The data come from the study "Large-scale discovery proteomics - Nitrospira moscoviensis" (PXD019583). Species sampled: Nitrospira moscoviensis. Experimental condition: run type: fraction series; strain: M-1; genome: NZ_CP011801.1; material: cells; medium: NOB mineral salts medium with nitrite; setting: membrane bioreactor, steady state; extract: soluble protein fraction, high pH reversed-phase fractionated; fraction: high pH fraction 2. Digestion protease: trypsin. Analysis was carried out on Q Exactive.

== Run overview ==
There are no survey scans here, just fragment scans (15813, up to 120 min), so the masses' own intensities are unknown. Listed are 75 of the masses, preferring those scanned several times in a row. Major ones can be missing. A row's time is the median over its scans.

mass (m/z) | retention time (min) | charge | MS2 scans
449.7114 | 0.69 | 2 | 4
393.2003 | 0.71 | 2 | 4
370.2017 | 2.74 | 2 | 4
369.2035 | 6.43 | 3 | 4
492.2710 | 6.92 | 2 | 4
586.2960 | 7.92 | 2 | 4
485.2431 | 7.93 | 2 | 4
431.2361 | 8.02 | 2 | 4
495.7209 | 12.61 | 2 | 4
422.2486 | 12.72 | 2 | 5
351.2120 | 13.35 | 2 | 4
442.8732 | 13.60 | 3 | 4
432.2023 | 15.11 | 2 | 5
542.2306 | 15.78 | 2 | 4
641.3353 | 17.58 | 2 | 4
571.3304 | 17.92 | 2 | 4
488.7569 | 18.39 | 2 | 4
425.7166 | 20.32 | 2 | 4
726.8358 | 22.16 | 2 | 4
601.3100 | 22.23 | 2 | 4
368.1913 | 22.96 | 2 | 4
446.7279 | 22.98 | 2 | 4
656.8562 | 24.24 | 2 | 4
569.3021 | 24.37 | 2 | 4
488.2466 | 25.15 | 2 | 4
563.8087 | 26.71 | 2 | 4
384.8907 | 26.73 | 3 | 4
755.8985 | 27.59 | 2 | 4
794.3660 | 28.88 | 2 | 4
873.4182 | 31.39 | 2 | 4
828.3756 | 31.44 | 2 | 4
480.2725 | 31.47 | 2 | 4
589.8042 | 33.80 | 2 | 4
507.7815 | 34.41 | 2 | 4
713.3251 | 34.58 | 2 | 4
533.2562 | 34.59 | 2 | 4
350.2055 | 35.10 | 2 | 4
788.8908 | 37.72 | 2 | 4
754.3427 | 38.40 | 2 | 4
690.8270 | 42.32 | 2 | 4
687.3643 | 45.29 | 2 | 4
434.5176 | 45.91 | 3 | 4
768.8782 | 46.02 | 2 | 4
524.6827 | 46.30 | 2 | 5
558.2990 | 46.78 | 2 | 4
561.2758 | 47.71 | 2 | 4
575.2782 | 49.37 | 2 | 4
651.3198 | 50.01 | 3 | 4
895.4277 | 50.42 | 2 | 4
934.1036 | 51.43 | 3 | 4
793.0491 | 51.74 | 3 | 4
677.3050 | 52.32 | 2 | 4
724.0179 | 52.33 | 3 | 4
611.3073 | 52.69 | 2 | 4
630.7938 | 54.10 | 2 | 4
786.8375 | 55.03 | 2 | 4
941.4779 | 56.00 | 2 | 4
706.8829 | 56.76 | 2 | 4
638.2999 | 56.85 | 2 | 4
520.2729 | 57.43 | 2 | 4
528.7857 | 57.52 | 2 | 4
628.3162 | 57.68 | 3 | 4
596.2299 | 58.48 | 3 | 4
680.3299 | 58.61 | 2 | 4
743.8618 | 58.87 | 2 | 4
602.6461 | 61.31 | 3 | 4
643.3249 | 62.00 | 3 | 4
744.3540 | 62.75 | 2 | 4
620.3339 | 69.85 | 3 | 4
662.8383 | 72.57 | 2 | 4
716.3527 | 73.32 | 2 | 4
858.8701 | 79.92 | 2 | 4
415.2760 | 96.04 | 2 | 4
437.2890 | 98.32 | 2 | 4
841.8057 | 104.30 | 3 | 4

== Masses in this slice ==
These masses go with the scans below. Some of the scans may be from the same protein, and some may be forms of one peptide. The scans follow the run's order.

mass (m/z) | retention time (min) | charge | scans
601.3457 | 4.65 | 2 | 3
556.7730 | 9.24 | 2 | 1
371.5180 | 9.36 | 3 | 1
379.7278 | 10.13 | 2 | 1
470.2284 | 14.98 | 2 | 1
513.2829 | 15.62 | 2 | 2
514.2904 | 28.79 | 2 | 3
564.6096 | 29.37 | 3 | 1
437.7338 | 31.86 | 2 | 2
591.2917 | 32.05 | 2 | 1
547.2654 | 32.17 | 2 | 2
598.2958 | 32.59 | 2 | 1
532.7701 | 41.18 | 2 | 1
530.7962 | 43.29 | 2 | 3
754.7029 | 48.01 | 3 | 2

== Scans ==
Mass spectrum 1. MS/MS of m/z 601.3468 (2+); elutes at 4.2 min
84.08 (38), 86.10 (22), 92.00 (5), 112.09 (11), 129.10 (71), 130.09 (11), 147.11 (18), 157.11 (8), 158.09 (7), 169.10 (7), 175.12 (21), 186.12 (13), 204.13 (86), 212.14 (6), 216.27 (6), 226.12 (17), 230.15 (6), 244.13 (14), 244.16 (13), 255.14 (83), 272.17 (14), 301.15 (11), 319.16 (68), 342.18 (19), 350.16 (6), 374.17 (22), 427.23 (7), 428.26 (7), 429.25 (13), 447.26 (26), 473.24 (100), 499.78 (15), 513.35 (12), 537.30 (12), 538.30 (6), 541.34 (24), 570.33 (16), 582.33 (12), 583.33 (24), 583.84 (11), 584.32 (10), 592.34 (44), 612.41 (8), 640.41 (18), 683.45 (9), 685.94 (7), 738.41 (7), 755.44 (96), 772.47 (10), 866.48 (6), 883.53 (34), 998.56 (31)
First choice: no peptide assigned

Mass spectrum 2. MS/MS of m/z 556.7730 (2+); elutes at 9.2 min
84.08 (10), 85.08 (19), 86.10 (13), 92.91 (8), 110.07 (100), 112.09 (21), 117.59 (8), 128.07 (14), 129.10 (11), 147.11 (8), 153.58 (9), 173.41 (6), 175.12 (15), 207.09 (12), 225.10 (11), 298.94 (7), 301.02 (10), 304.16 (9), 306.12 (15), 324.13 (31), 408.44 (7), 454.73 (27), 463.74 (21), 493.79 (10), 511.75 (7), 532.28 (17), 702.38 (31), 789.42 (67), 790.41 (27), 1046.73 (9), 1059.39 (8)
First choice: DAHSGLTGGAAR
P(correct): 90%
Other possibilities: none found
Source protein: Putative Peptidase M20 (NITMOv2_4593, A0A0K2GJ51)
Explained peaks:
  86.10 imm(L/I)
  110.07 imm(H)
  112.09 imm(R-NH3)
  175.12 y(1)
  207.09 internal HS-H2O
  225.10 internal HS
  306.12 b(3)-H2O
  324.13 b(3)
  454.73 y(10)-H2O^2+
  463.74 y(10)^2+
  532.28 y(6)
  702.38 y(8)
  789.42 y(9)

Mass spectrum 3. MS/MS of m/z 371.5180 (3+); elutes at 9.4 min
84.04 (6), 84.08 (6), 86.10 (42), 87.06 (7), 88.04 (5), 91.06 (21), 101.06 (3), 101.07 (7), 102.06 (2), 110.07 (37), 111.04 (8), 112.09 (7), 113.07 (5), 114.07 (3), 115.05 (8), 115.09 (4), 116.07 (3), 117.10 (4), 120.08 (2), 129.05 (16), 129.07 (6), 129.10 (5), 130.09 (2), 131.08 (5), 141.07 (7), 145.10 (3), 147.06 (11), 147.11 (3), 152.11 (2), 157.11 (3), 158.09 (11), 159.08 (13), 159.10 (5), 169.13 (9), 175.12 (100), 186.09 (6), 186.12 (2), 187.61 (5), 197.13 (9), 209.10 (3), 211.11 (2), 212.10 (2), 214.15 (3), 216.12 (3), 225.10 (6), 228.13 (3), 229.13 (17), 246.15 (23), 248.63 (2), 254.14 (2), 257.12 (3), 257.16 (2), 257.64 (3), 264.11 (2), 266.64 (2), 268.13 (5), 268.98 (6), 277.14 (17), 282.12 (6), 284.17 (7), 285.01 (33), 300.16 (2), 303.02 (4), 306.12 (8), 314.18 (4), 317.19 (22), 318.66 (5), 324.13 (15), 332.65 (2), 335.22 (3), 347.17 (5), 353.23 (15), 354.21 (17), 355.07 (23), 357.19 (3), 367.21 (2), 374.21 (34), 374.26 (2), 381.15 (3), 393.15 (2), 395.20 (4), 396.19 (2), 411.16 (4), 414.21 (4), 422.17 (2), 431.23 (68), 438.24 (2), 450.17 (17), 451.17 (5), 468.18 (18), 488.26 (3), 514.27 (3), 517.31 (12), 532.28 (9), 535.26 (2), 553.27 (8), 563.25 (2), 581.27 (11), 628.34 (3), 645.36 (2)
The same neutral mass as scan 2, in a different charge state and at about the same time. Recurring here: scan 2's b(3), y(1) and y(6).
First choice: DAHSGLTGGAAR
P(correct): 99%
Other possibilities: none found
Source protein: Putative Peptidase M20 (NITMOv2_4593, A0A0K2GJ51)
Explained peaks:
  86.10 imm(L/I)
  87.06 internal GG-CO
  88.04 a(1)
  101.07 internal GA-CO
  110.07 imm(H)
  112.09 imm(R-NH3)
  115.05 internal GG
  129.07 internal GA
  157.11 y(1)-H2O
  158.09 y(1)-NH3
  159.08 a(2)
  159.10 y(3)^2+
  175.12 y(1)
  186.09 internal GGA
  187.61 y(4)^2+
  209.10 internal AH
  216.12 y(5)^2+
  225.10 internal HS
  229.13 y(2)-NH3
  246.15 y(2)
  257.12 internal GGAA
  257.64 y(6)-H2O^2+
  264.11 internal HSG-H2O
  266.64 y(6)^2+
  282.12 internal HSG
  300.16 y(3)-NH3
  306.12 b(3)-H2O
  314.18 y(7)-H2O^2+
  317.19 y(3)
  324.13 b(3)
  332.65 b(7)-H2O^2+
  357.19 y(4)-NH3
  374.21 y(4)
  393.15 b(4)-H2O
  395.20 internal HSGL
  411.16 b(4)
  414.21 y(5)-NH3
  431.23 y(5)
  450.17 b(5)-H2O
  468.18 b(5)
  514.27 y(6)-H2O
  532.28 y(6)
  553.27 a(6)
  563.25 b(6)-H2O
  581.27 b(6)
  628.34 y(7)-NH3
  645.36 y(7)

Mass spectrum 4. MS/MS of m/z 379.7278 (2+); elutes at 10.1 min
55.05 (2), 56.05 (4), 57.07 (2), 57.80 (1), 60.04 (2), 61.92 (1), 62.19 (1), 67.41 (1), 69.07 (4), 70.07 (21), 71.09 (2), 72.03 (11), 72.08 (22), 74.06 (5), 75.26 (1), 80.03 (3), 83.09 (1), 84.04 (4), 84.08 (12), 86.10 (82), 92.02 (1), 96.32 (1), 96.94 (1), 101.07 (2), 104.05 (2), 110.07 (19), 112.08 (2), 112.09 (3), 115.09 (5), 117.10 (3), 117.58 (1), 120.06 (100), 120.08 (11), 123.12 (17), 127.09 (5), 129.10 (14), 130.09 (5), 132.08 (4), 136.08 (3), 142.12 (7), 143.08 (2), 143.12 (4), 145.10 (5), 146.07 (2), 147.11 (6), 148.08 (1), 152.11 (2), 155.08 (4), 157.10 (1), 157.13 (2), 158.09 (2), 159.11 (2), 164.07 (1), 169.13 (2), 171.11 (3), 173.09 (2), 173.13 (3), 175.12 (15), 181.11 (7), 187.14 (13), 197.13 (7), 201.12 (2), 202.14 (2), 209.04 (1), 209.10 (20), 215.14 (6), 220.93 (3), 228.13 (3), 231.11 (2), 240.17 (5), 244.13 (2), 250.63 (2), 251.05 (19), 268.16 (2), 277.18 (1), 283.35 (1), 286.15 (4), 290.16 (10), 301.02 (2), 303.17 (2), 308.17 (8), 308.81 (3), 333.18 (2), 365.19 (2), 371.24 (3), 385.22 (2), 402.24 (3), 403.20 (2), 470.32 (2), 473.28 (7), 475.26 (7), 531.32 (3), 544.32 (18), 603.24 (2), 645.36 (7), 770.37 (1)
First choice: ITAAVQR
P(correct): 99%
Other possibilities: none found
Source protein: HD-GYP domain-containing protein (NITMOv2_1853, A0A0K2GBE7)
Explained peaks:
  72.08 imm(V)
  74.06 imm(T)
  84.04 imm(Q-NH3)
  86.10 imm(L/I)
  101.07 imm(Q)
  112.09 imm(R-NH3)
  158.09 y(1)-NH3
  175.12 y(1)
  187.14 a(2)
  197.13 b(2)-H2O
  215.14 b(2)
  244.13 internal TAA
  268.16 b(3)-H2O
  286.15 y(2)-NH3
  303.17 y(2)
  385.22 y(3)-NH3
  402.24 y(3)
  473.28 y(4)
  544.32 y(5)
  645.36 y(6)

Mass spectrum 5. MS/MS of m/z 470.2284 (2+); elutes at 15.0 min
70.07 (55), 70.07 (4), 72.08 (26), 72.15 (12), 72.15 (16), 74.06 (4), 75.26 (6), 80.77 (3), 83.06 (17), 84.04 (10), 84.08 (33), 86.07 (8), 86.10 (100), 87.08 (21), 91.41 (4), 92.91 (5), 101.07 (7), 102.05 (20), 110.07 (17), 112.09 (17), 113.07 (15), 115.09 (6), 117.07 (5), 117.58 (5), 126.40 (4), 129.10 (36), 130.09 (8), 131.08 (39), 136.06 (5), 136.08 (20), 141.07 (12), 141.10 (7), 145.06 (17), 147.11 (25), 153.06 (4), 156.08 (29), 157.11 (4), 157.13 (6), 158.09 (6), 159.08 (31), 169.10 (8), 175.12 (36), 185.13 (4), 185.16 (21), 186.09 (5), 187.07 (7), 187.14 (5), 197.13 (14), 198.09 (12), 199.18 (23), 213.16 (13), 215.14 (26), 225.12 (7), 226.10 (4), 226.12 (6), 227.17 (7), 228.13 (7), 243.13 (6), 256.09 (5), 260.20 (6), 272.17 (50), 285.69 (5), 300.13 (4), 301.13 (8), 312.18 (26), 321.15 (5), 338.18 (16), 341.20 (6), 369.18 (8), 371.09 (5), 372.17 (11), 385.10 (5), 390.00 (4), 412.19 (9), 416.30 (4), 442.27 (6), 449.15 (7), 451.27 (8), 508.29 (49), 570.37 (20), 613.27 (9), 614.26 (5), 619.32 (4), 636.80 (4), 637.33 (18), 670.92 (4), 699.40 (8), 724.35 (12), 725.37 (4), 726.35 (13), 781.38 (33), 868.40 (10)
First choice: ASGSEGLYR
P(correct): 99%
Other possibilities: none found
Source protein: Uncharacterized protein (NITMOv2_3383, A0A0K2GFN5)
Explained peaks:
  84.04 imm(E-H2O)
  86.10 imm(L/I)
  102.05 imm(E)
  112.09 imm(R-NH3)
  131.08 a(2)
  136.08 imm(Y)
  141.07 b(2)-H2O
  157.11 y(1)-H2O
  158.09 y(1)-NH3
  159.08 b(2)
  175.12 y(1)
  198.09 b(3)-H2O
  321.15 y(2)-NH3
  338.18 y(2)
  451.27 y(3)
  508.29 y(4)
  619.32 y(5)-H2O
  637.33 y(5)
  781.38 y(7)

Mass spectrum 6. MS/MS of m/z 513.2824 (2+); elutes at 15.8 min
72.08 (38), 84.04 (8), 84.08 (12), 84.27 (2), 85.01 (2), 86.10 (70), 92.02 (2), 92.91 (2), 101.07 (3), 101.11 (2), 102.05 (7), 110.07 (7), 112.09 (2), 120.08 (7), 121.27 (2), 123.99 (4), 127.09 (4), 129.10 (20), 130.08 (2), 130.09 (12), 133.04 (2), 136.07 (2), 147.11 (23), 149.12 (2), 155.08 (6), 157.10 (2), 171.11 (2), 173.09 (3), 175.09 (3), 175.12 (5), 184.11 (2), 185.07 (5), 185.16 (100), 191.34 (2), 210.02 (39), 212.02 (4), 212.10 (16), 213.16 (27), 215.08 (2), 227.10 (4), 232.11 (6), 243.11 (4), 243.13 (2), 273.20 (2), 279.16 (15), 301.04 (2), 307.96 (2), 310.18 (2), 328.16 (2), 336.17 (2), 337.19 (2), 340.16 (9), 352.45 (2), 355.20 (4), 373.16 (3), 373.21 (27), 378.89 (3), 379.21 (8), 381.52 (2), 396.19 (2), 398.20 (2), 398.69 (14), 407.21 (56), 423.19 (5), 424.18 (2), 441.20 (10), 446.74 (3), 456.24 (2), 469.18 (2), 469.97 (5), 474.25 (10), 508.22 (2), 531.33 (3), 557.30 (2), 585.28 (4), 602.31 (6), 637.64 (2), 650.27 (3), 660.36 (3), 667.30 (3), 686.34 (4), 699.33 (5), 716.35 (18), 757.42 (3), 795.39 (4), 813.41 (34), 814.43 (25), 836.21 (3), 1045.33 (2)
First choice: LVPNQTPEK
P(correct): 99%
Other possibilities: none found
Source protein: Putative Peptidase M20 (NITMOv2_4593, A0A0K2GJ51)
Explained peaks:
  72.08 imm(V)
  84.04 imm(E-H2O)
  84.08 imm(K-NH3)
  86.10 imm(L/I)
  101.07 imm(Q)
  101.11 imm(K)
  102.05 imm(E)
  129.10 y(1)-H2O
  130.09 y(1)-NH3
  147.11 y(1)
  184.11 internal PN-CO
  185.16 a(2)
  212.10 internal PN
  213.16 b(2)
  227.10 internal PE
  243.11 internal NQ
  340.16 internal PNQ
  355.20 y(3)-H2O
  373.21 y(3)
  398.20 y(7)-H2O^2+
  398.69 y(7)-NH3^2+
  407.21 y(7)^2+
  441.20 internal PNQT
  456.24 y(4)-H2O
  474.25 y(4)
  585.28 y(5)-NH3
  602.31 y(5)
  699.33 y(6)-NH3
  716.35 y(6)
  795.39 y(7)-H2O
  813.41 y(7)

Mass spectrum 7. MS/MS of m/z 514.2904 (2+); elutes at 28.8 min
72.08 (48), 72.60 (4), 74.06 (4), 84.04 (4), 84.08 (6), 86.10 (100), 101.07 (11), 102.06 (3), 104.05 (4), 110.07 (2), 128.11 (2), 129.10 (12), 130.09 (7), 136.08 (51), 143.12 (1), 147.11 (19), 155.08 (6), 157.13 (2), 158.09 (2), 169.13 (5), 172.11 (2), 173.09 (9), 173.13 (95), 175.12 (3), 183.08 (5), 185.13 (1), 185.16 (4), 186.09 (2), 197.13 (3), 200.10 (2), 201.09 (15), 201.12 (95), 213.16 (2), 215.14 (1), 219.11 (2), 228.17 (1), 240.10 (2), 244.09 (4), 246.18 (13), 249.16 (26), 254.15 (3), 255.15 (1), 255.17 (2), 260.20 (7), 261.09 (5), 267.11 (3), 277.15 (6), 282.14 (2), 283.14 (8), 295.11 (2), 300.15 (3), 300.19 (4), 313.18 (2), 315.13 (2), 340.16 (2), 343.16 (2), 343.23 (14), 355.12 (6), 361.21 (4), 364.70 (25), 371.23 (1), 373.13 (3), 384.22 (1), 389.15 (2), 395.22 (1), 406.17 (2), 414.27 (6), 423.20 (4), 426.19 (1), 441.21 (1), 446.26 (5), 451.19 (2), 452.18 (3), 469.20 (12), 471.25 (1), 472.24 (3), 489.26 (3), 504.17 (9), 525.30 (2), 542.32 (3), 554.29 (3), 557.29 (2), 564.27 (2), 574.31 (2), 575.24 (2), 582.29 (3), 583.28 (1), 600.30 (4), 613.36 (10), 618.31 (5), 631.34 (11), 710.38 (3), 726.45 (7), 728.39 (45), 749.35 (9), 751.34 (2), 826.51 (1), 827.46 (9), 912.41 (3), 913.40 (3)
First choice: TVVPGQGELK
P(correct): 99%
Other possibilities: none found
Source protein: Putative Peptidase M20 (NITMOv2_4593, A0A0K2GJ51)
Explained peaks:
  72.08 imm(V)
  74.06 a(1)
  84.04 imm(E-H2O)
  84.08 imm(K-NH3)
  86.10 imm(L/I)
  101.07 imm(Q)
  102.06 imm(E)
  129.10 y(1)-H2O
  130.09 y(1)-NH3
  147.11 y(1)
  155.08 internal PG
  158.09 internal GQ-CO
  169.13 internal VP-CO
  173.13 a(2)
  186.09 internal GQ
  197.13 internal VP
  201.12 b(2)
  254.15 internal VPG
  260.20 y(2)
  282.14 internal GEL-H2O
  283.14 internal PGQ
  300.15 internal GEL
  300.19 b(3)
  315.13 internal QGE
  340.16 internal PGQG
  364.70 y(7)^2+
  371.23 y(3)-H2O
  446.26 y(4)
  469.20 internal PGQGE
  557.29 y(5)-NH3
  574.31 y(5)
  582.29 internal PGQGEL
  631.34 y(6)
  710.38 y(7)-H2O
  728.39 y(7)
  827.46 y(8)
Probably mixed in: IYMEQDVK (2+), giving y(2) 246.18, b(2) 277.15, y(3) 361.21, y(4) 489.26, y(5) 618.31, y(6) 749.35, y(7) 912.41

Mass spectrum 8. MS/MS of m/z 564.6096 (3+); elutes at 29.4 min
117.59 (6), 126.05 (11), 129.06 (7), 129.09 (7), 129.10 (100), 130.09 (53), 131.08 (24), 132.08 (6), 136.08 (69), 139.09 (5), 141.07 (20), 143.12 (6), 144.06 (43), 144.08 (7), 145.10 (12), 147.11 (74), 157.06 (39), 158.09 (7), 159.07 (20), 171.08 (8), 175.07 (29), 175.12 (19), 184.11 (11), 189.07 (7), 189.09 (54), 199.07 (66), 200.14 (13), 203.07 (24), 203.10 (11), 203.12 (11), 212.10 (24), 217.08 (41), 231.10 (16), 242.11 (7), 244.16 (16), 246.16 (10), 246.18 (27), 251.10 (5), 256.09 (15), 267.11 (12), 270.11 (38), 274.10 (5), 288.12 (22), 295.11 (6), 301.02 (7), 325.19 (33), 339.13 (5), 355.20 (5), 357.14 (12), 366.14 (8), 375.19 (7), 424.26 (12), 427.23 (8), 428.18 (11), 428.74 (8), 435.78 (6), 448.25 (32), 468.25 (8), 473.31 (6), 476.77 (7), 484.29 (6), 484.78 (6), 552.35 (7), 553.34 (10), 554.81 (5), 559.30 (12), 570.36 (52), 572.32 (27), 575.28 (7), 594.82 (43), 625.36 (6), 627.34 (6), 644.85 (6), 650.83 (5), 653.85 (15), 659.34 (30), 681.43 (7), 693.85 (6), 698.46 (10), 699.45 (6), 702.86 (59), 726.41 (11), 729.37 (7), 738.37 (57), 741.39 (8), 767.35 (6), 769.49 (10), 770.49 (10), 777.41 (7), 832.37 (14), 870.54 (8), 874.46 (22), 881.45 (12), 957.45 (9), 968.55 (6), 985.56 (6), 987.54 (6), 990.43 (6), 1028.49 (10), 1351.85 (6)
First choice: DTASEASRPTLDATTR
P(correct): 99%
Other possibilities: none found
Source protein: Carboxymuconolactone decarboxylase-like domain-containing protein (NITMOv2_4237, A0A0K2GI55)
Explained peaks:
  158.09 y(1)-NH3
  175.12 y(1)
  189.09 a(2)
  199.07 b(2)-H2O
  217.08 b(2)
  270.11 b(3)-H2O
  288.12 b(3)
  357.14 b(4)-H2O
  448.25 y(4)
  559.30 y(10)^2+
  594.82 y(11)^2+
  650.83 y(12)-NH3^2+
  659.34 y(12)^2+
  693.85 y(13)-H2O^2+
  702.86 y(13)^2+
  729.37 y(14)-H2O^2+
  738.37 y(14)^2+
  777.41 y(7)
  874.46 y(8)

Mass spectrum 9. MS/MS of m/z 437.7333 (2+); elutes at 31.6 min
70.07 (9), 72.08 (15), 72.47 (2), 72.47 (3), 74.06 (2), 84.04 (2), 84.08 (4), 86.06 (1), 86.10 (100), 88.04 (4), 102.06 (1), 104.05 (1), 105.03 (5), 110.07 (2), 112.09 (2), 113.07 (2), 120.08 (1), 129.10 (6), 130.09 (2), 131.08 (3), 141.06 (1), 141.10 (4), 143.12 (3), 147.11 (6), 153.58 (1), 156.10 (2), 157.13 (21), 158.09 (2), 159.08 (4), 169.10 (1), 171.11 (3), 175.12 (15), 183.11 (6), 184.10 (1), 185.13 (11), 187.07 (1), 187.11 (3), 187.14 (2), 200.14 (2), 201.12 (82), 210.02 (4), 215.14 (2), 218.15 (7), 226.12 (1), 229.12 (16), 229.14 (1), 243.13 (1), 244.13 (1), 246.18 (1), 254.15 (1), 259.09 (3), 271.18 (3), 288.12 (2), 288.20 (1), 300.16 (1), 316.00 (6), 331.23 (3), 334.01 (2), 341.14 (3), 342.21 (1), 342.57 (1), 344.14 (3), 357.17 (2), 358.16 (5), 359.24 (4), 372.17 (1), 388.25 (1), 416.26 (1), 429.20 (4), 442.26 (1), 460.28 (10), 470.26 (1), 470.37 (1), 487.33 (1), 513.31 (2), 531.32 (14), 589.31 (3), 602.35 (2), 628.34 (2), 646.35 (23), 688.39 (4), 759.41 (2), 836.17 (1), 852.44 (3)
First choice: DLDATAIR
P(correct): 99%
Other possibilities: none found
Source protein: Isoleucine--tRNA ligase (ileS, A0A0K2G8W7)
Explained peaks:
  74.06 imm(T)
  86.10 imm(L/I)
  88.04 a(1)
  112.09 imm(R-NH3)
  157.13 internal AI-CO
  158.09 y(1)-NH3
  159.08 internal DA-CO
  175.12 y(1)
  185.13 internal AI
  187.07 internal DA
  201.12 a(2)
  226.12 internal ATA-H2O
  229.12 b(2)
  244.13 internal ATA
  271.18 y(2)-NH3
  288.12 internal DAT
  288.20 y(2)
  342.21 y(3)-NH3
  344.14 b(3)
  359.24 y(3)
  460.28 y(4)
  513.31 y(5)-H2O
  531.32 y(5)
  628.34 y(6)-H2O
  646.35 y(6)

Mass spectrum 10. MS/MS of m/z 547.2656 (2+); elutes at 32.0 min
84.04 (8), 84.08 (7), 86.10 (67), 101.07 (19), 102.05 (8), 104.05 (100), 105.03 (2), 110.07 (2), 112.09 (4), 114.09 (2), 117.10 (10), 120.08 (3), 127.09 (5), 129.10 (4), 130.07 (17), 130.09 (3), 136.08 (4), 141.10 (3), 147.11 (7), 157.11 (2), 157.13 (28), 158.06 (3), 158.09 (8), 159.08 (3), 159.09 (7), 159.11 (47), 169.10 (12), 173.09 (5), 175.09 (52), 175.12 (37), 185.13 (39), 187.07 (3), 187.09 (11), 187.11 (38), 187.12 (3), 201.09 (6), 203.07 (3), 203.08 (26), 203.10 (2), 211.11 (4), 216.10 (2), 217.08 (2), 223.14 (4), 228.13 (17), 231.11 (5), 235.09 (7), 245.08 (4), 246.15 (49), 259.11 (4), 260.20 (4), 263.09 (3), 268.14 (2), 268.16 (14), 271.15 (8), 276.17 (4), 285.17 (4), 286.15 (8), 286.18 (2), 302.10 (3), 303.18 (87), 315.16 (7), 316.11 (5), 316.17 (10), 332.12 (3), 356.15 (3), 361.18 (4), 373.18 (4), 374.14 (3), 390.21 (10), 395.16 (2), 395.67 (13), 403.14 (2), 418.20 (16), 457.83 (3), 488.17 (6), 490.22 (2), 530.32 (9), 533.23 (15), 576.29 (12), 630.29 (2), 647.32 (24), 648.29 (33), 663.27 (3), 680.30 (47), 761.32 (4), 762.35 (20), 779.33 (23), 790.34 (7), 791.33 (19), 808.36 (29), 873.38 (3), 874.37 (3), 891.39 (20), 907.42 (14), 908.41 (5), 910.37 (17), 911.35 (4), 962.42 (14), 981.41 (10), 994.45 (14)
First choice: VSVQFDDQR
P(correct): 99%
Other possibilities: none found
Source protein: Uncharacterized protein (NITMOv2_3221, A0A0K2GF84)
Explained peaks:
  84.04 imm(Q-NH3)
  101.07 imm(Q)
  112.09 imm(R-NH3)
  120.08 imm(F)
  157.11 y(1)-H2O
  158.09 y(1)-NH3
  159.11 a(2)
  169.10 b(2)-H2O
  175.12 y(1)
  187.11 b(2)
  268.16 b(3)-H2O
  285.17 y(2)-H2O
  286.15 y(2)-NH3
  286.18 b(3)
  303.18 y(2)
  315.16 internal SVQ
  395.67 y(6)-H2O^2+
  418.20 y(3)
  533.23 y(4)
  663.27 y(5)-NH3
  680.30 y(5)
  791.33 y(6)-NH3
  808.36 y(6)
  907.42 y(7)
  994.45 y(8)
Probably mixed in: LAMMTGEDAR (2+), giving b(2) 185.13, y(2) 246.15, b(3) 316.17, y(3) 361.18, y(4) 490.22, y(6) 648.29, y(7) 779.33, y(8) 910.37, y(9) 981.41

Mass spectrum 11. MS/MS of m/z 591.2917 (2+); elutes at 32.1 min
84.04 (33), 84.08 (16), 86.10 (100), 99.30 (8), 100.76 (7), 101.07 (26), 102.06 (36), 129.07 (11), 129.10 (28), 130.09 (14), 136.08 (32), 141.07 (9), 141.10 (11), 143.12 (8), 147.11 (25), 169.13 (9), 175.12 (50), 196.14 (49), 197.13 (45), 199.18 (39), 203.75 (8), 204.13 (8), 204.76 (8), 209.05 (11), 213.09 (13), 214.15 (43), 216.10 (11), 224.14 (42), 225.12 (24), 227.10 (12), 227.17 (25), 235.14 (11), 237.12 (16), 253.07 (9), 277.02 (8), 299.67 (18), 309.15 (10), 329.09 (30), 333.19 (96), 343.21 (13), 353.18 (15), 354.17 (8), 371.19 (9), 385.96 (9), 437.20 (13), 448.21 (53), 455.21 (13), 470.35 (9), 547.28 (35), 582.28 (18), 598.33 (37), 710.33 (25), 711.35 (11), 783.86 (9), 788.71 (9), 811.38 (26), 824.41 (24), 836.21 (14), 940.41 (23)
First choice: QLETYVN[+0.9840]SAR
P(correct): 99%
Other possibilities: none found
Source protein: Putative Peptidase M20 (NITMOv2_4593, A0A0K2GJ51)
Explained peaks:
  84.04 imm(E-H2O)
  86.10 imm(L/I)
  101.07 a(1)
  102.06 imm(E)
  136.08 imm(Y)
  175.12 y(1)
  214.15 a(2)
  224.14 b(2)-H2O
  225.12 b(2)-NH3
  333.19 y(3)
  353.18 b(3)-H2O
  371.19 b(3)
  448.21 y(4)
  455.21 b(4)-NH3
  547.28 y(5)
  582.28 prec-H2O^2+
  710.33 y(6)
  811.38 y(7)

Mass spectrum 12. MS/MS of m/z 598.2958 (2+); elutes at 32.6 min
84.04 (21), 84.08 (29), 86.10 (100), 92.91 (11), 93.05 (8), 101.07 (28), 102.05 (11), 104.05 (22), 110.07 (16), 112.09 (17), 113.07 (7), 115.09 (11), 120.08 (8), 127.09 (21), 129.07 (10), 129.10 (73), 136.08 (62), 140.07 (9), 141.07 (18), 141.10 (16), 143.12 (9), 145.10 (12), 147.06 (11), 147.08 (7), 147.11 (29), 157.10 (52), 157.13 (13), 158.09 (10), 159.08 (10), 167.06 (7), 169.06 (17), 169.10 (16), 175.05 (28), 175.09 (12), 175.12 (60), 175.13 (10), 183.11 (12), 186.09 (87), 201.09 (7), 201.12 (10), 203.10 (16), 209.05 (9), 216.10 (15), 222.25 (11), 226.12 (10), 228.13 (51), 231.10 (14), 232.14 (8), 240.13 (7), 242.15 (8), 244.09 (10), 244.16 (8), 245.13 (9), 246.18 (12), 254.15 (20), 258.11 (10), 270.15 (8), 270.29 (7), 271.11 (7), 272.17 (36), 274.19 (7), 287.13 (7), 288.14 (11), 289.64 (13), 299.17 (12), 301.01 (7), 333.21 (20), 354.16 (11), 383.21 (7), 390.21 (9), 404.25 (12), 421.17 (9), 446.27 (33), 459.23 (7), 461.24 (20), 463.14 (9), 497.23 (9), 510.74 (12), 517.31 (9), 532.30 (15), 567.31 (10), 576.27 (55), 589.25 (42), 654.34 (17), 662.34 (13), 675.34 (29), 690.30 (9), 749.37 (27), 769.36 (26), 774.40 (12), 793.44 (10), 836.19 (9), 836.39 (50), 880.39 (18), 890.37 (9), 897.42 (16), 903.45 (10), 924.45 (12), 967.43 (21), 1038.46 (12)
First choice: ANLQDSYASVK
P(correct): 90%
Other possibilities: none found
Source protein: SsrA-binding protein (smpB, A0A0K2G668)
Explained peaks:
  84.04 imm(Q-NH3)
  84.08 imm(K-NH3)
  86.10 imm(L/I)
  101.07 imm(Q)
  129.10 y(1)-H2O
  136.08 imm(Y)
  147.11 y(1)
  158.09 a(2)
  169.06 b(2)-NH3
  186.09 b(2)
  246.18 y(2)
  299.17 b(3)
  333.21 y(3)
  404.25 y(4)
  567.31 y(5)
  654.34 y(6)
  769.36 y(7)
  880.39 y(8)-NH3
  897.42 y(8)

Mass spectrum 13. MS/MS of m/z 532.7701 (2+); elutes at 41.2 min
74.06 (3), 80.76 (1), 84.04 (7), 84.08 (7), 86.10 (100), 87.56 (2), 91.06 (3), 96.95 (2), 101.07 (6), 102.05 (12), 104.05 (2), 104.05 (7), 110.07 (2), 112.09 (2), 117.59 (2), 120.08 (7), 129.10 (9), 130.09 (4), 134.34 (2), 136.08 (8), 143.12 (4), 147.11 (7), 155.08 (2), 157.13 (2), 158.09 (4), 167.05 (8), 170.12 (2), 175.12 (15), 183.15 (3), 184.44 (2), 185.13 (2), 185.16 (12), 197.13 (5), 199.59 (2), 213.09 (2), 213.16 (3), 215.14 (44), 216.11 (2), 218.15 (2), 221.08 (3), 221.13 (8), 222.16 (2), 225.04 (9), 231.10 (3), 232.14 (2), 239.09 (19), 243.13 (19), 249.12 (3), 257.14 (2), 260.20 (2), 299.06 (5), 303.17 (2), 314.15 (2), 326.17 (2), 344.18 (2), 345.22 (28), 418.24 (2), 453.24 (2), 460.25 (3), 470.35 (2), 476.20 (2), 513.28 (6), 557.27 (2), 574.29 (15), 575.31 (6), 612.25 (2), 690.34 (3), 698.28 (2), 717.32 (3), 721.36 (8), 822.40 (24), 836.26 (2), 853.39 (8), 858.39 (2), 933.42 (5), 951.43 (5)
First choice: LETFNDGLR
P(correct): 99%
Other possibilities: none found
Source protein: Serine/threonine-protein kinase RsbT (rsbT, A0A0K2GEQ4)
Explained peaks:
  74.06 imm(T)
  84.04 imm(E-H2O)
  86.10 imm(L/I)
  102.05 imm(E)
  112.09 imm(R-NH3)
  120.08 imm(F)
  158.09 y(1)-NH3
  175.12 y(1)
  213.09 internal ET-H2O
  215.14 a(2)
  221.13 internal TF-CO
  231.10 internal ET
  243.13 b(2)
  249.12 internal TF
  326.17 b(3)-H2O
  344.18 b(3)
  345.22 y(3)
  460.25 y(4)
  557.27 y(5)-NH3
  574.29 y(5)
  721.36 y(6)
  822.40 y(7)

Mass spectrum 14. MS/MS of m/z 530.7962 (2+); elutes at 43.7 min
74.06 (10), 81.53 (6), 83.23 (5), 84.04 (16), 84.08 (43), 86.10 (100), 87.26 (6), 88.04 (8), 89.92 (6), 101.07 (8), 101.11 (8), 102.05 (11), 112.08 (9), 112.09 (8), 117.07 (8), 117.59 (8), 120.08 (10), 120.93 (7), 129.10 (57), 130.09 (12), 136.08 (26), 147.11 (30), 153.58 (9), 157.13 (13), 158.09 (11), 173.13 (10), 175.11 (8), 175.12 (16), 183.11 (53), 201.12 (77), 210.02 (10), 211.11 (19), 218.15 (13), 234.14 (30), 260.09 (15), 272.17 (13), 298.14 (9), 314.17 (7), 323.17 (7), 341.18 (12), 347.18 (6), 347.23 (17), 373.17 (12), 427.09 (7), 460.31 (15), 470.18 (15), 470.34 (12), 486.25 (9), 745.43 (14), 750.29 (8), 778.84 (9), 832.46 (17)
First choice: EVSGDILLSK
P(correct): 99%
Other possibilities: none found
Source protein: Appr-1-p processing enzyme family protein (NITMOv2_0033, A0A0K2G7B8)
Explained peaks:
  84.04 imm(E-H2O)
  84.08 imm(K-NH3)
  86.10 imm(L/I)
  88.04 imm(D)
  101.11 imm(K)
  102.05 a(1)
  129.10 y(1)-H2O
  130.09 y(1)-NH3
  147.11 y(1)
  201.12 a(2)
  211.11 b(2)-H2O
  234.14 y(2)
  260.09 internal SGD
  298.14 b(3)-H2O
  347.23 y(3)
  373.17 b(4)
  460.31 y(4)
  470.18 b(5)-H2O
  745.43 y(7)
  832.46 y(8)

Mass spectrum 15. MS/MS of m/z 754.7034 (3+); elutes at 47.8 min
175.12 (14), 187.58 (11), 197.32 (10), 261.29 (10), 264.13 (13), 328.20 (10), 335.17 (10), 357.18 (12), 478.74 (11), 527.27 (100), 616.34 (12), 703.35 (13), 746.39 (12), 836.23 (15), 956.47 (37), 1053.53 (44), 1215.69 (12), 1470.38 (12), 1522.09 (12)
First choice: LAGQESAAEPPSAPPDQIAEQR
P(correct): 60%
Other possibilities: none of these [40%]
Source protein: HD-GYP domain-containing protein (NITMOv2_1853, A0A0K2GBE7), if the peptide is right
Explained peaks:
  175.12 y(1)
  357.18 internal DQI
  478.74 y(8)^2+
  527.27 y(9)^2+
  616.34 y(5)
  703.35 y(13)^2+
  956.47 y(8)
  1053.53 y(9)

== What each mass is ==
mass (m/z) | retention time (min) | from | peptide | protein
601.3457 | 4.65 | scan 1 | unassigned | -
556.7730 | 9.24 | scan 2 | DAHSGLTGGAAR | Putative Peptidase M20 (A0A0K2GJ51)
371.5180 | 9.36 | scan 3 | DAHSGLTGGAAR | Putative Peptidase M20 (A0A0K2GJ51)
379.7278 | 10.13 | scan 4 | ITAAVQR | HD-GYP domain-containing protein (A0A0K2GBE7)
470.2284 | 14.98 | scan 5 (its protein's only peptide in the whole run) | ASGSEGLYR | Uncharacterized protein (A0A0K2GFN5) (rests on one peptide)
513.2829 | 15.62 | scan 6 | LVPNQTPEK | Putative Peptidase M20 (A0A0K2GJ51)
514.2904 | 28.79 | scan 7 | TVVPGQGELK | Putative Peptidase M20 (A0A0K2GJ51)
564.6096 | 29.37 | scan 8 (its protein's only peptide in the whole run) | DTASEASRPTLDATTR | Carboxymuconolactone decarboxylase-like domain-containing protein (A0A0K2GI55) (rests on one peptide)
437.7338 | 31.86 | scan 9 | DLDATAIR | ileS
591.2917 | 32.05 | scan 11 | QLETYVN[+0.9840]SAR | Putative Peptidase M20 (A0A0K2GJ51)
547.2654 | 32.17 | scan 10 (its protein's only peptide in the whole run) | VSVQFDDQR | Uncharacterized protein (A0A0K2GF84) (rests on one peptide)
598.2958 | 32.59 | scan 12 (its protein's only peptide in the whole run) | ANLQDSYASVK | smpB (rests on one peptide)
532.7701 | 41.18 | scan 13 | LETFNDGLR | rsbT
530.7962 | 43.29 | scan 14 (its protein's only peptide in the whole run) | EVSGDILLSK | Appr-1-p processing enzyme family protein (A0A0K2G7B8) (rests on one peptide)
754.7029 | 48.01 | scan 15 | LAGQESAAEPPSAPPDQIAEQR (uncertain) | HD-GYP domain-containing protein (A0A0K2GBE7), if the peptide is right

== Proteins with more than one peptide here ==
- Scans 2, 3, 6, 7 and 11: 4 peptides of Putative Peptidase M20 (NITMOv2_4593, A0A0K2GJ51). These scans cover residues 6-15, 210-221, 315-324 and 329-337 of its 455 residues.